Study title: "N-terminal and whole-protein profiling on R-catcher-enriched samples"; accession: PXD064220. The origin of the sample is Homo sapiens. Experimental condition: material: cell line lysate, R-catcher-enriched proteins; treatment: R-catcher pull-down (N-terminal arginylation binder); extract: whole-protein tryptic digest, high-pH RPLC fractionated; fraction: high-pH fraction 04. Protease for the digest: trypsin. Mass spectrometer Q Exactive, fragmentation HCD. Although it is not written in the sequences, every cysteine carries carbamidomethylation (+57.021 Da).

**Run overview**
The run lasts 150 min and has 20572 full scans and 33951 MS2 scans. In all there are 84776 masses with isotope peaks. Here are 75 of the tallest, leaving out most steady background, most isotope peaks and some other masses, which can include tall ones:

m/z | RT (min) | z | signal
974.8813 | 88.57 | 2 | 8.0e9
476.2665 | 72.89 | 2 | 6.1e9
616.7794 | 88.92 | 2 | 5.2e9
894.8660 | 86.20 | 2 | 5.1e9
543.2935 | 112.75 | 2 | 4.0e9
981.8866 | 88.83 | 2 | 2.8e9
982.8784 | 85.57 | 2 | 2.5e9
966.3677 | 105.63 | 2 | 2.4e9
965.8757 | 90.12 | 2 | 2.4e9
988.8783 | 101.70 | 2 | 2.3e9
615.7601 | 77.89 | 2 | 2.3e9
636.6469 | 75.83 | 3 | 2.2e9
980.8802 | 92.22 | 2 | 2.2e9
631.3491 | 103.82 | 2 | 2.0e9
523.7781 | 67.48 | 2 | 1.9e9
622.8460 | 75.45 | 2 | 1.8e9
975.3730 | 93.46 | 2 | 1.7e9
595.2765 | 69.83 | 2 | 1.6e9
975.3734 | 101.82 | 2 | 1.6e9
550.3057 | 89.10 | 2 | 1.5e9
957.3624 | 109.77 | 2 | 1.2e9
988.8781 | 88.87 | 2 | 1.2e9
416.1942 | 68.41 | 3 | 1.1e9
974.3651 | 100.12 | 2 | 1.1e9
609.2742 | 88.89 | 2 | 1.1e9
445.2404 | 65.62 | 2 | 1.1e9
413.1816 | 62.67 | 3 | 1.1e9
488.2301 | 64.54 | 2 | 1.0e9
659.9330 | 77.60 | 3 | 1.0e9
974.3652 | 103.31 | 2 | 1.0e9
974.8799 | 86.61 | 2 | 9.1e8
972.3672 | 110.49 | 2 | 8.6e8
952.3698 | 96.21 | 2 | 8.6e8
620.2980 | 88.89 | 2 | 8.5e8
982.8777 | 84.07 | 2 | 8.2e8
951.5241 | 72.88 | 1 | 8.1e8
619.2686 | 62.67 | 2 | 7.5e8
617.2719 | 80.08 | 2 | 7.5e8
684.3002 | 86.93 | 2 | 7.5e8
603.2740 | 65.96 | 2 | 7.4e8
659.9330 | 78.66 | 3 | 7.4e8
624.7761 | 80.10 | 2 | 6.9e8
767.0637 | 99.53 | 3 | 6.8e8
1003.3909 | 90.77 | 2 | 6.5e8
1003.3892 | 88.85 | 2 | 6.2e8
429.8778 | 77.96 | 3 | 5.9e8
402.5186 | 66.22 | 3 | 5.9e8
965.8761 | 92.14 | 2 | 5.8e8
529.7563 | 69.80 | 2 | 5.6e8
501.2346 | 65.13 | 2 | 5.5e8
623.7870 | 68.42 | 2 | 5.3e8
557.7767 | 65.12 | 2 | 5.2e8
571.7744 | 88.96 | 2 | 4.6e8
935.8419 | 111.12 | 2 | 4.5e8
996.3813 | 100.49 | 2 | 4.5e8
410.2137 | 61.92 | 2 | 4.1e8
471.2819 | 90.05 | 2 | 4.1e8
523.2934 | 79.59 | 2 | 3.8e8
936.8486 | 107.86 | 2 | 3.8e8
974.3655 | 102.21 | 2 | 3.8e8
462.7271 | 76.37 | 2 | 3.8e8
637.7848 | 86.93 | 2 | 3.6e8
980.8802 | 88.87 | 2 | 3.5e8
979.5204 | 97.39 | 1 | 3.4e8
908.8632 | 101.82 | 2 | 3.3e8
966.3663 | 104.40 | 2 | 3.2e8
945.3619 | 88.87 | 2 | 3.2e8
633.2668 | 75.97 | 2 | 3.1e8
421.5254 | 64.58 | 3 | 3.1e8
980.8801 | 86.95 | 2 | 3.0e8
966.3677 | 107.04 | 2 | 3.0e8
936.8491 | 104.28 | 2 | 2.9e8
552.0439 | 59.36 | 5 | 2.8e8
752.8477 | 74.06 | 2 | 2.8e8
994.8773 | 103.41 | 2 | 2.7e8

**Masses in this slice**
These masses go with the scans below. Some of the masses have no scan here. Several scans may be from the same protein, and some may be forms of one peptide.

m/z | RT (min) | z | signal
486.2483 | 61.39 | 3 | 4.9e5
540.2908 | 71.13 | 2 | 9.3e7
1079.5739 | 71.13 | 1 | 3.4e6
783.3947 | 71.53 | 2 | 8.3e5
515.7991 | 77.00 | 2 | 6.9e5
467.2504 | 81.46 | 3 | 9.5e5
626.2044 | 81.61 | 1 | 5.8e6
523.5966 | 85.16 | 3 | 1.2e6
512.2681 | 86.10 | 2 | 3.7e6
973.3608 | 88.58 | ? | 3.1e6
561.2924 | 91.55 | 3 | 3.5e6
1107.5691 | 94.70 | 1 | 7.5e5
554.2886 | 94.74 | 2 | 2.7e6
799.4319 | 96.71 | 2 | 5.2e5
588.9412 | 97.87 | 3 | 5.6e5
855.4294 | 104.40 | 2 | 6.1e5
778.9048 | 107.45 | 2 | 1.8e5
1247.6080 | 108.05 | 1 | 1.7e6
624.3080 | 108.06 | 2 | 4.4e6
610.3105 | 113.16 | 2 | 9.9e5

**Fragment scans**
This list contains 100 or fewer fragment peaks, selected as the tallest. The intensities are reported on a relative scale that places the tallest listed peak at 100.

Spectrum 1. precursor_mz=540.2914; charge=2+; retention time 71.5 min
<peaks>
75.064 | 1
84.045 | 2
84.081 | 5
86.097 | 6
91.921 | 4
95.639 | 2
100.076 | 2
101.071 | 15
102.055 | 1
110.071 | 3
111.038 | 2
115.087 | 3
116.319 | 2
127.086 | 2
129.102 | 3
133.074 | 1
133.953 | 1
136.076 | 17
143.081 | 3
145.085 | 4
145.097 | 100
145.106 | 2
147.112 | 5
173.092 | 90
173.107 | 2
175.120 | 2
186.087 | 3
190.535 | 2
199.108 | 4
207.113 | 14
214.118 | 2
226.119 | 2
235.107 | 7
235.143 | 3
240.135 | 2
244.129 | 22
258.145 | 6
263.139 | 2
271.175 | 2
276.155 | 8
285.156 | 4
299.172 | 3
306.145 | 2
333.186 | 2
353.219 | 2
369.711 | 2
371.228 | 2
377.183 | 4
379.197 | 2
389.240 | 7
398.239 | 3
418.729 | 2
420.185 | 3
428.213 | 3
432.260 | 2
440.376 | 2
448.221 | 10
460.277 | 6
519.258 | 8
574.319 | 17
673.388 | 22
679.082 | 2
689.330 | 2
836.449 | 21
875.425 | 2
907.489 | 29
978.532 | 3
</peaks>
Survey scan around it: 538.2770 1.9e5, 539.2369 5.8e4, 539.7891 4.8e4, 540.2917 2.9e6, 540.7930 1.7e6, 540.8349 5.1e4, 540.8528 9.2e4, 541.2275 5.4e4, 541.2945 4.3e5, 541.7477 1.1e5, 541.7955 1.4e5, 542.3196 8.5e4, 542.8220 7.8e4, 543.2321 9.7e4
Top hit: TAAYVNAIEK (very strong)
Labelled peaks: 147.112 is y1; 276.155 is y2; 389.240 is y3; 460.277 is y4; 574.319 is y5; 673.388 is y6; 836.449 is y7; 418.729 is y7++; 907.489 is y8; 978.532 is y9; 173.092 is b2; 244.129 is b3; 129.102 is y1-H2O; 258.145 is y2-H2O; 371.228 is y3-H2O; 226.119 is b3-H2O; 145.097 is a2; 115.087 is internal AA-CO; 143.081 is internal AA; 186.087 is internal NA; 207.113 is internal AY-CO; 214.118 is internal VN; 235.107 is internal AY; 235.143 is internal YV-CO; 263.139 is internal YV; 285.156 is internal VNA; 299.172 is internal NAI; 306.145 is internal AAY; 377.183 is internal YVN; 398.239 is internal VNAI; 428.213 is internal NAIE; 448.221 is internal AYVN; 84.045 is imm(E-H2O); 84.081 is imm(K-NH3); 86.097 is imm(L/I); 102.055 is imm(E); 136.076 is imm(Y)

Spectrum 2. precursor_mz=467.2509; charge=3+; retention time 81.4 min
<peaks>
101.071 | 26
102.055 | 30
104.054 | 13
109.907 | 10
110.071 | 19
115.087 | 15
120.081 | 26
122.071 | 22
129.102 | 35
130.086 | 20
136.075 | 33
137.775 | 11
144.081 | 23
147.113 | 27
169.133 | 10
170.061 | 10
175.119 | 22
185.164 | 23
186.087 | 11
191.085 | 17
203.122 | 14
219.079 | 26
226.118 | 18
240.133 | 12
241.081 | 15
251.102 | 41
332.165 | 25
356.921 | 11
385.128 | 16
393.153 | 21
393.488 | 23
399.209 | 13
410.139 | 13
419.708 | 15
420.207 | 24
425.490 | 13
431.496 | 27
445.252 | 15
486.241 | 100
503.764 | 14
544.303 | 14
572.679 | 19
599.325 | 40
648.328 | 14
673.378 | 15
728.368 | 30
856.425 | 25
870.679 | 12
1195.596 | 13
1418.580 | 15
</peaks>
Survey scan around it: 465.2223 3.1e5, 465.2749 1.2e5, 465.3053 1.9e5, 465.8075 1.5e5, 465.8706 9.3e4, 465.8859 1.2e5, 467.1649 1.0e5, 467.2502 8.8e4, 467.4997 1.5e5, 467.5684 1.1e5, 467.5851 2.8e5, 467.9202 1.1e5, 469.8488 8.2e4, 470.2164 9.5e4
Top hit: M[Oxidation]ALLVQELSSHR (very strong)
Labelled peaks: 175.119 is y1; 399.209 is y3; 486.241 is y4; 599.325 is y5; 728.368 is y6; 856.425 is y7; 219.079 is b2; 332.165 is b3; 419.708 is y7-H2O++; 420.207 is y7-NH3++; 191.085 is a2; 101.071 is imm(Q); 102.055 is imm(E); 104.054 is imm(M); 110.071 is imm(H)

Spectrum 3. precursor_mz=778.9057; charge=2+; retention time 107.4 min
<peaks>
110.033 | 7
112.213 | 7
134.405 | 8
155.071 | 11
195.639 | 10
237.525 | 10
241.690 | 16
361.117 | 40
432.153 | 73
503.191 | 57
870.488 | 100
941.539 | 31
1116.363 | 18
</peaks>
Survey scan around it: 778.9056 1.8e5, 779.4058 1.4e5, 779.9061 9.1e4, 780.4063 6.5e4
Top hit: [Formyl]-SMGGAAIAPPTSLVEK (weak)
Labelled peaks: 870.488 is y8; 941.539 is y9; 361.117 is b4; 432.153 is b5; 503.191 is b6

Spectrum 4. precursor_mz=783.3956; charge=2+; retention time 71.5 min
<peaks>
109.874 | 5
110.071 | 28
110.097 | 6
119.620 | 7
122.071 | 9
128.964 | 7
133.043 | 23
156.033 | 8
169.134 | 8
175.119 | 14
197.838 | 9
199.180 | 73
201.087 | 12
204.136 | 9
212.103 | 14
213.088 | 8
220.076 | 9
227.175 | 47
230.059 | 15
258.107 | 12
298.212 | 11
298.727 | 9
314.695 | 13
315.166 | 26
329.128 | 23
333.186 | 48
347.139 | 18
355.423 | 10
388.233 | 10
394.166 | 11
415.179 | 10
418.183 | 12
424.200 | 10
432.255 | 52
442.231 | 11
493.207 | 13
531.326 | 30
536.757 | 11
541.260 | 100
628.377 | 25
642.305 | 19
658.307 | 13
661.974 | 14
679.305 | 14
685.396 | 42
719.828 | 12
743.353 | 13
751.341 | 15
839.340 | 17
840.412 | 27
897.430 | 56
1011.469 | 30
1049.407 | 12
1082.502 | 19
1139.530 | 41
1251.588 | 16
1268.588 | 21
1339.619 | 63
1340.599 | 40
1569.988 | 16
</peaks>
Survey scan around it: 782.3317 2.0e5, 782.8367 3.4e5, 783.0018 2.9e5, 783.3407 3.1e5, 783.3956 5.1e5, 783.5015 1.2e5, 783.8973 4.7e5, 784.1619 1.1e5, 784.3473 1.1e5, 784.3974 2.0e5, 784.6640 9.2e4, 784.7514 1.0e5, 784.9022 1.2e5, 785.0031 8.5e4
Top hit: IIAEGANGPTTPEAD[Dehydrated]K (strong)
Labelled peaks: 315.166 is y3; 541.260 is y5; 642.305 is y6; 743.353 is y7; 840.412 is y8; 897.430 is y9; 1011.469 is y10; 1082.502 is y11; 1139.530 is y12; 1268.588 is y13; 1339.619 is y14; 227.175 is b2; 298.212 is b3; 199.180 is a2; 201.087 is internal AE; 258.107 is internal AEG

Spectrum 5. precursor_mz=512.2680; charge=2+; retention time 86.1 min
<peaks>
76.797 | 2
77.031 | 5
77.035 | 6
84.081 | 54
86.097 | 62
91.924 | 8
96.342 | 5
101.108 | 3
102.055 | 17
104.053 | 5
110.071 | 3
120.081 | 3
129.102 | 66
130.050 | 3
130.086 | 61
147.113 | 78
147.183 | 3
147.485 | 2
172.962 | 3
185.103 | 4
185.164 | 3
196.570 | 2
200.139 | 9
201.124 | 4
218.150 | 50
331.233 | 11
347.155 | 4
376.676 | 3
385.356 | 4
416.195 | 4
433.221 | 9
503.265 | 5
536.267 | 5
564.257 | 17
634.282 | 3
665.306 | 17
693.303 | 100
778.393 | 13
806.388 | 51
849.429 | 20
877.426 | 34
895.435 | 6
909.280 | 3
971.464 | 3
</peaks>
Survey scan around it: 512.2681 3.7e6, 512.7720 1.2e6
Top hit: [Formyl]-RFTMELAK (strong)
Labelled peaks: 147.113 is y1; 218.150 is y2; 331.233 is y3; 185.103 is b1; 433.221 is b3; 564.257 is b4; 693.303 is b5; 347.155 is b5++; 806.388 is b6; 877.426 is b7; 129.102 is y1-H2O; 130.086 is y1-NH3; 200.139 is y2-H2O; 201.124 is y2-NH3; 416.195 is b3-NH3; 536.267 is a4; 665.306 is a5; 778.393 is a6; 849.429 is a7; 503.265 is parent-H2O++; 84.081 is imm(K-NH3); 86.097 is imm(L/I); 101.108 is imm(K); 102.055 is imm(E); 104.053 is imm(M); 120.081 is imm(F)

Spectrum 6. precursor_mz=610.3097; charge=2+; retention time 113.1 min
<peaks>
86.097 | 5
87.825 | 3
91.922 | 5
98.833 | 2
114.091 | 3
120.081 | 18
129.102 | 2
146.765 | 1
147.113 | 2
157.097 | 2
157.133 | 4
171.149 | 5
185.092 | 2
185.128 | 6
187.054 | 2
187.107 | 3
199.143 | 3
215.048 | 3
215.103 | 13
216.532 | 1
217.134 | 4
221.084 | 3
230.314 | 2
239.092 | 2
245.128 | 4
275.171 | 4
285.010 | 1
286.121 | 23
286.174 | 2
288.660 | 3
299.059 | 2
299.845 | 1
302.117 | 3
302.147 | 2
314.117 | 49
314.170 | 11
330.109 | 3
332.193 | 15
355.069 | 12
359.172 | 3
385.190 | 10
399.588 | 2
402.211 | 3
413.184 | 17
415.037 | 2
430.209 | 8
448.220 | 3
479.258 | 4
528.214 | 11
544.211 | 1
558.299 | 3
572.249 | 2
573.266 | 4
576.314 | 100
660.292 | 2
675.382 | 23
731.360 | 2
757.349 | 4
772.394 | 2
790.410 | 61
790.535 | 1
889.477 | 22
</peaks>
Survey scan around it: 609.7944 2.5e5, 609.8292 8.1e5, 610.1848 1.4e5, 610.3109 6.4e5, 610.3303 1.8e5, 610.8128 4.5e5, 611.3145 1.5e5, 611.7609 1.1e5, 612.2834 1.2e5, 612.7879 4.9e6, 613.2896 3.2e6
Top hit: CAVVDVPFGGAK (very strong)
Labelled peaks: 147.113 is y1; 275.171 is y3; 332.193 is y4; 479.258 is y5; 576.314 is y6; 288.660 is y6++; 675.382 is y7; 790.410 is y8; 889.477 is y9; 430.209 is b4; 129.102 is y1-H2O; 772.394 is y8-H2O; 171.149 is internal VV-CO; 187.107 is internal VD-CO; 199.143 is internal VV; 215.103 is internal VD; 217.134 is internal PF-CO; 245.128 is internal PF; 302.147 is internal PFG; 314.170 is internal VVD; 359.172 is internal PFGG; 120.081 is imm(F)

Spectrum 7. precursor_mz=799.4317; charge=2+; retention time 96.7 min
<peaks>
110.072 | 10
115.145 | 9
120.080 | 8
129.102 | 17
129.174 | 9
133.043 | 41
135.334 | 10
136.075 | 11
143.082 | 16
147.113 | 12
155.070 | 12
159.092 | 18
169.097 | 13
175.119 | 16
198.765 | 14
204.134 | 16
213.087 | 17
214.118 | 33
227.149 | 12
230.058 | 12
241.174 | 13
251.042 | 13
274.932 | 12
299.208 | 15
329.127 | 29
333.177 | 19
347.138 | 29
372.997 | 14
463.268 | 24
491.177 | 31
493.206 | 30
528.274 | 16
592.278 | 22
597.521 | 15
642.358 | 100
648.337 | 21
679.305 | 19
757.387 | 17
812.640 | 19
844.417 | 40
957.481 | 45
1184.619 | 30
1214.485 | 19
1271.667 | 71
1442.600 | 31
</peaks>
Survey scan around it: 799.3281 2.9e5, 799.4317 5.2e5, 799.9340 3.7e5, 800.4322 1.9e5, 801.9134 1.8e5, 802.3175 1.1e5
Top hit: AAALSGGLLSDPELQR (very strong)
Labelled peaks: 175.119 is y1; 642.358 is y5; 757.387 is y6; 844.417 is y7; 1184.619 is y11; 1271.667 is y12; 143.082 is b2; 214.118 is b3; 528.274 is b7

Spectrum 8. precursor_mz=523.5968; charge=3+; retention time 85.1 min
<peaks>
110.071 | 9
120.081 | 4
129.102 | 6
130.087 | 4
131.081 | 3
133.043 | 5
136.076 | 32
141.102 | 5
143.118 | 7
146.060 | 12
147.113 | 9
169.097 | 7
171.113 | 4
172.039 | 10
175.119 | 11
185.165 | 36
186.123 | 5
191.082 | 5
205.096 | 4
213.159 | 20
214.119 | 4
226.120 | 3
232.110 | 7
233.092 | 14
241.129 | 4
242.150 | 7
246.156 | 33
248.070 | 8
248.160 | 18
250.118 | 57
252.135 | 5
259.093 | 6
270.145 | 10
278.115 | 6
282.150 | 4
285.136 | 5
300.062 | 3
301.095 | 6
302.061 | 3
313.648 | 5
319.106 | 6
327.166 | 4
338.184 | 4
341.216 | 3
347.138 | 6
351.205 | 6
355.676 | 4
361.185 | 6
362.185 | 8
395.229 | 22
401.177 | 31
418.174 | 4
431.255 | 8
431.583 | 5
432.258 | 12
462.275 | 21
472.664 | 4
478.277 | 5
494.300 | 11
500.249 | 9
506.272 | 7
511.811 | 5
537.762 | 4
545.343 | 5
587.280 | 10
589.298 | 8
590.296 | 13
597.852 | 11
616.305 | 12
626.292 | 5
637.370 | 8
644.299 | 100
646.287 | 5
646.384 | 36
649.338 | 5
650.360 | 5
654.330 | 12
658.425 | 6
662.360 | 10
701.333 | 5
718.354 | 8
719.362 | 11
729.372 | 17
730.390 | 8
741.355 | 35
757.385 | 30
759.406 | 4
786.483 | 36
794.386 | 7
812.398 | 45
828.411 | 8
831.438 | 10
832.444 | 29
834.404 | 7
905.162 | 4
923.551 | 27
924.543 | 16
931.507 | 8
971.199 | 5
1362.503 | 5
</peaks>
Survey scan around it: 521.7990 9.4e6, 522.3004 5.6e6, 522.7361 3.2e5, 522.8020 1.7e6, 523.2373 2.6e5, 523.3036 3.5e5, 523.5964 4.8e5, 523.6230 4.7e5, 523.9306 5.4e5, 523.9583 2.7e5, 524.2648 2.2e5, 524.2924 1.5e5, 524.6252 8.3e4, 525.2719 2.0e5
Top hit: REDVSGIASCVFTK (very strong)
Labelled peaks: 147.113 is y1; 248.160 is y2; 395.229 is y3; 494.300 is y4; 654.330 is y5; 741.355 is y6; 812.398 is y7; 401.177 is b3; 500.249 is b4; 587.280 is b5; 644.299 is b6; 757.385 is b7; 828.411 is b8; 129.102 is y1-H2O; 130.087 is y1-NH3; 362.185 is y6-H2O++; 794.386 is y7-H2O; 285.136 is b5-H2O++; 626.292 is b6-H2O; 313.648 is b6-H2O++; 616.305 is a6; 242.150 is internal GIA; 301.095 is internal ASC-H2O; 319.106 is internal ASC; 347.138 is internal SCV; 418.174 is internal ASCV; 120.081 is imm(F); 133.043 is imm(C(cam))

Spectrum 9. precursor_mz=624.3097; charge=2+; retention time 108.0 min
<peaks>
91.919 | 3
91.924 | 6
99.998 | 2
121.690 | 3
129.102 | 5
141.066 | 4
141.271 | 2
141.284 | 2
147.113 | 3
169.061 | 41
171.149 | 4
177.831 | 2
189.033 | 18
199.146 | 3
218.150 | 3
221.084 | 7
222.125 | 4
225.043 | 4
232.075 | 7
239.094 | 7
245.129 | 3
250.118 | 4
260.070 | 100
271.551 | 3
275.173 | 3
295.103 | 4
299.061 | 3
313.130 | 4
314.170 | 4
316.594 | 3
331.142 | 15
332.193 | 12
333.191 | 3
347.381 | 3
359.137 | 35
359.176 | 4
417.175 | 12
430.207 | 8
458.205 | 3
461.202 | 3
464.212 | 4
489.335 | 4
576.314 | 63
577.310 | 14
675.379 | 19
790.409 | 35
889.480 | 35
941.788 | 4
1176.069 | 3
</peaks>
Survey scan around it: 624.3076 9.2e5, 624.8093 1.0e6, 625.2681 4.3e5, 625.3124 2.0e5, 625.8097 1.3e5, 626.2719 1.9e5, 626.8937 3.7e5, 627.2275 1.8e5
Against scan 6, this peptide measures about 28.00 Da heavier. Shared peaks include that scan's y1, y3, y4, y6, y7, y8 and y9. Shifted by that mass: scan 6's b4 to 458.205.
Top hit: [Formyl]-CAVVDVPFGGAK (strong)
Labelled peaks: 147.113 is y1; 218.150 is y2; 275.173 is y3; 332.193 is y4; 576.314 is y6; 675.379 is y7; 790.409 is y8; 889.480 is y9; 189.033 is b1; 260.070 is b2; 359.137 is b3; 458.205 is b4; 129.102 is y1-H2O; 232.075 is a2; 331.142 is a3; 171.149 is internal VV-CO; 199.146 is internal VV; 245.129 is internal PF; 314.170 is internal VVD; 430.207 is internal PFGGA

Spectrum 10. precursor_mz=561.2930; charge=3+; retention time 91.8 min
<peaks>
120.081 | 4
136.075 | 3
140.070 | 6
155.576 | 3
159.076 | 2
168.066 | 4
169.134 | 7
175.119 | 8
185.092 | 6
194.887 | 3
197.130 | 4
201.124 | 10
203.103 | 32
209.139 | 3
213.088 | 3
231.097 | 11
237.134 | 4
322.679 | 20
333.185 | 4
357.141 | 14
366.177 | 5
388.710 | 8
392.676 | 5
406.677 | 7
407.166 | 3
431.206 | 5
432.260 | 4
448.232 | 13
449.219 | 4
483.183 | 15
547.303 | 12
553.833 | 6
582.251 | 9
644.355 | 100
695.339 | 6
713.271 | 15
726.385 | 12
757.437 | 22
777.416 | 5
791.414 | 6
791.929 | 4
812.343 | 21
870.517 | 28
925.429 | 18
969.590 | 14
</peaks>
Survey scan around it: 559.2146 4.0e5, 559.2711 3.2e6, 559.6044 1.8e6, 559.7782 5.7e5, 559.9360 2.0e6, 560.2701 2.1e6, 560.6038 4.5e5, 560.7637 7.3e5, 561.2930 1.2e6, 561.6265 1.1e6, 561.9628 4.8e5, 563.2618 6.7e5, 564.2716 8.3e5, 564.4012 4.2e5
Top hit: TEDTEHVIIPVCLR (very strong)
Labelled peaks: 175.119 is y1; 448.232 is y3; 547.303 is y4; 644.355 is y5; 322.679 is y5++; 757.437 is y6; 870.517 is y7; 969.590 is y8; 553.833 is y9++; 726.385 is y12++; 231.097 is b2; 713.271 is b6; 357.141 is b6++; 812.343 is b7; 406.677 is b7++; 925.429 is b8; 431.206 is y3-NH3; 213.088 is b2-H2O; 203.103 is a2; 169.134 is internal PV-CO; 197.130 is internal PV; 209.139 is internal HV-CO; 237.134 is internal HV; 366.177 is internal EHV; 483.183 is internal DTEH

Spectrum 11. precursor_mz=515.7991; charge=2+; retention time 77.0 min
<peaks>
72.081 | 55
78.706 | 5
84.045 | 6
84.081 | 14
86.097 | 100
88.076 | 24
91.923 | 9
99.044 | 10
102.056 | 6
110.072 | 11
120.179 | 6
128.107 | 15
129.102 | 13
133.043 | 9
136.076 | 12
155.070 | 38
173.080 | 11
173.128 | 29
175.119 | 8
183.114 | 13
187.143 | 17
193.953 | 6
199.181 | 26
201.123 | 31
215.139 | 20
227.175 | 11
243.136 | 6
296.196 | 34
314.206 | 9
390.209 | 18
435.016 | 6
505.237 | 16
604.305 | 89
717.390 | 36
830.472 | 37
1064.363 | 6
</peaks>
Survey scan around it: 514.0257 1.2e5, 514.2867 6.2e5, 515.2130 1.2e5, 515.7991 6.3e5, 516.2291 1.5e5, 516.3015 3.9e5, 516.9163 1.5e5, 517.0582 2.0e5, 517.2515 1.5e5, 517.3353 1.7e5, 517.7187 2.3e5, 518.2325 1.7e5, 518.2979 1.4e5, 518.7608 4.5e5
Top hit: VTLIVDNTR (very strong)
Labelled peaks: 175.119 is y1; 390.209 is y3; 505.237 is y4; 604.305 is y5; 717.390 is y6; 830.472 is y7; 201.123 is b2; 314.206 is b3; 183.114 is b2-H2O; 296.196 is b3-H2O; 173.128 is a2; 187.143 is internal TL-CO; 199.181 is internal LI-CO; 215.139 is internal TL; 227.175 is internal LI; 72.081 is imm(V); 86.097 is imm(L/I)

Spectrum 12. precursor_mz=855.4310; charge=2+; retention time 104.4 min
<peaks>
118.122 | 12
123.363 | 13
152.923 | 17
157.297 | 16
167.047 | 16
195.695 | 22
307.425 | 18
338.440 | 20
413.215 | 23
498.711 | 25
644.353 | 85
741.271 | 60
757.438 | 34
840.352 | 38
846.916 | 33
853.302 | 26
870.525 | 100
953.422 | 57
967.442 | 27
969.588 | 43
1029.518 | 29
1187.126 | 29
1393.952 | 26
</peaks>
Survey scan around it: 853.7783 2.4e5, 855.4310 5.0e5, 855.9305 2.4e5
Top hit: [Formyl]-TEDTEHVIIPVCLR (very weak)
Labelled peaks: 644.353 is y5; 757.438 is y6; 870.525 is y7; 969.588 is y8; 741.271 is b6; 840.352 is b7; 953.422 is b8; 846.916 is parent-NH3++

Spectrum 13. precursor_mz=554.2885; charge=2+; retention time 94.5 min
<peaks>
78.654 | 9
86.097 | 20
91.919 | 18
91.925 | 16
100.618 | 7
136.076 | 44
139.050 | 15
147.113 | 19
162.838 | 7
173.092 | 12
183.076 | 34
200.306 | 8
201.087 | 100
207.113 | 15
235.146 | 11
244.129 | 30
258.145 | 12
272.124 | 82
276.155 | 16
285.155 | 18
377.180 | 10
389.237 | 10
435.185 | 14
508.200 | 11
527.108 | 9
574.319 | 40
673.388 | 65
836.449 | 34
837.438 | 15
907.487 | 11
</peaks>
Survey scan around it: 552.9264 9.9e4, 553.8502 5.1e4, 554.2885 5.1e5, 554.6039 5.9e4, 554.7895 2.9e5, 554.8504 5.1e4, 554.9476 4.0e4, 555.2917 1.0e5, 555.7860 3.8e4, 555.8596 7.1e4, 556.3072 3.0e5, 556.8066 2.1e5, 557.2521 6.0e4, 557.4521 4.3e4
Compared with scan 1, this peptide measures about 27.99 Da heavier. Recurring here: scan 1's y1, y2, y3, y5, y6, y7 and y8. Moved by the same mass: scan 1's b2 to 201.087, b3 to 272.124.
Top hit: [Formyl]-TAAYVNAIEK (strong)
Labelled peaks: 147.113 is y1; 276.155 is y2; 389.237 is y3; 574.319 is y5; 673.388 is y6; 836.449 is y7; 907.487 is y8; 201.087 is b2; 272.124 is b3; 435.185 is b4; 258.145 is y2-H2O; 183.076 is b2-H2O; 173.092 is a2; 244.129 is a3; 285.155 is internal VNA; 377.180 is internal YVN; 86.097 is imm(L/I); 136.076 is imm(Y)

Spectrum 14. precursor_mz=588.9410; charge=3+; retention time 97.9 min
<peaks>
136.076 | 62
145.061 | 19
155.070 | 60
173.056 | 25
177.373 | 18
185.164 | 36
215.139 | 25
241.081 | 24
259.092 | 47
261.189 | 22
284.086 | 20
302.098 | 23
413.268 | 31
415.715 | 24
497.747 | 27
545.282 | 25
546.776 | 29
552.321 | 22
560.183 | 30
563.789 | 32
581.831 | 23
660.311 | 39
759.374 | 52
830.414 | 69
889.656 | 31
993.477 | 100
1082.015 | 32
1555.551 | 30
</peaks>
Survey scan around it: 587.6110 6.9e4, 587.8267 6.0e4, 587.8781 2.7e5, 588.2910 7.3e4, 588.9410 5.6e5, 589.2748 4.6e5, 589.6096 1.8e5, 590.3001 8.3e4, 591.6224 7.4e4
Top hit: DGEEEIVYAVDFNHK (very strong)
Labelled peaks: 545.282 is y4; 660.311 is y5; 759.374 is y6; 830.414 is y7; 415.715 is y7++; 993.477 is y8; 546.776 is y9++; 173.056 is b2; 302.098 is b3; 560.183 is b5; 284.086 is b3-H2O; 145.061 is a2; 241.081 is internal EE-H2O; 259.092 is internal EE; 136.076 is imm(Y)

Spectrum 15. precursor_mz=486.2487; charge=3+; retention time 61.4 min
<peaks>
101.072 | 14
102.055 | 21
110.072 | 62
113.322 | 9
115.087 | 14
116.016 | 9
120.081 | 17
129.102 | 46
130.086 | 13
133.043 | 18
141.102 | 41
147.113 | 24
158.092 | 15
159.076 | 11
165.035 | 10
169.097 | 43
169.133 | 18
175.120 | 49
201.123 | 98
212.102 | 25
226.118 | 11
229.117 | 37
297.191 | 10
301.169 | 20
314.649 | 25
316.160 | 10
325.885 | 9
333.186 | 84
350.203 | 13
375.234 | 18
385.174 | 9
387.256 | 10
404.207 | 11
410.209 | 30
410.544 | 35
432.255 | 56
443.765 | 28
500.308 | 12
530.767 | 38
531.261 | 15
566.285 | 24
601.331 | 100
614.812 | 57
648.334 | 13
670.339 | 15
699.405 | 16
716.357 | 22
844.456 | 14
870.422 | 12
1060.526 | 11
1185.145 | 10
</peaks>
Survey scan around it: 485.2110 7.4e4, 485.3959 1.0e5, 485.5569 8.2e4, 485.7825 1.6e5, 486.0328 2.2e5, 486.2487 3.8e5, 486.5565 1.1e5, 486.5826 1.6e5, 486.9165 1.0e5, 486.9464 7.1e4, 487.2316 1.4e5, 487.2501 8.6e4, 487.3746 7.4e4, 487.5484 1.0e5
Top hit: VEPASEKDPESLR (very strong)
Labelled peaks: 175.120 is y1; 375.234 is y3; 601.331 is y5; 301.169 is y5++; 716.357 is y6; 844.456 is y7; 1060.526 is y9; 530.767 is y9++; 566.285 is y10++; 614.812 is y11++; 410.209 is y11+++; 229.117 is b2; 158.092 is y1-NH3; 201.123 is a2; 385.174 is internal EPAS; 102.055 is imm(E); 410.544 is y11+++ isotope

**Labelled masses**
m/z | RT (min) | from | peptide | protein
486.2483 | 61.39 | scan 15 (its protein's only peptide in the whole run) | VEPASEKDPESLR | ETV3 (rests on one peptide)
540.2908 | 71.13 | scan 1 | TAAYVNAIEK | GLUD1 (or a close relative)
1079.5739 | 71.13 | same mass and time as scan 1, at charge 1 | TAAYVNAIEK | GLUD1 (or a close relative)
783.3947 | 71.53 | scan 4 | IIAEGANGPTTPEAD[Dehydrated]K | GLUD1 (or a close relative)
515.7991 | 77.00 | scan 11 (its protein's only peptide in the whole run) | VTLIVDNTR | BTBD10 (rests on one peptide)
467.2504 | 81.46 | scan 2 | M[Oxidation]ALLVQELSSHR | SRA1
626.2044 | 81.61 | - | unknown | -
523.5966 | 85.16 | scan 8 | REDVSGIASCVFTK | LLGL2
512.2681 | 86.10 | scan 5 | [Formyl]-RFTMELAK | GLUD1 (or a close relative)
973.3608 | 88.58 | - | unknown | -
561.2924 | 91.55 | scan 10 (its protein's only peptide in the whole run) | TEDTEHVIIPVCLR | USP15 (rests on one peptide)
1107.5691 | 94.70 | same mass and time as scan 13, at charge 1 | [Formyl]-TAAYVNAIEK | GLUD1 (or a close relative)
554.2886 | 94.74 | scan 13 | [Formyl]-TAAYVNAIEK | GLUD1 (or a close relative)
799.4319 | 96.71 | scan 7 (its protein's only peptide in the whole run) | AAALSGGLLSDPELQR | TNK1 (rests on one peptide)
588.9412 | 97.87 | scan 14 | DGEEEIVYAVDFNHK | CPSF2
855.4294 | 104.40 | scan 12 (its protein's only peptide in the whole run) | [Formyl]-TEDTEHVIIPVCLR (only a guess) | USP15, if the peptide is right (rests on one peptide)
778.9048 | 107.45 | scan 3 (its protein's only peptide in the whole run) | [Formyl]-SMGGAAIAPPTSLVEK (only a guess) | RBM17, if the peptide is right (rests on one peptide)
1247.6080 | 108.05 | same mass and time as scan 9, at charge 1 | [Formyl]-CAVVDVPFGGAK | GLUD1 (or a close relative)
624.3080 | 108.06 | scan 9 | [Formyl]-CAVVDVPFGGAK | GLUD1 (or a close relative)
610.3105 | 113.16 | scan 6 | CAVVDVPFGGAK | GLUD1 (or a close relative)

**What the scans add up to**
- Scans 1, 4, 5, 6, 9 and 13: 4 peptides of Glutamate dehydrogenase 1, mitochondrial (GLUD1, P00367). These scans cover residues 172-183, 204-211, 400-415 and 536-545 of its 558 residues. Each could also come from a close relative.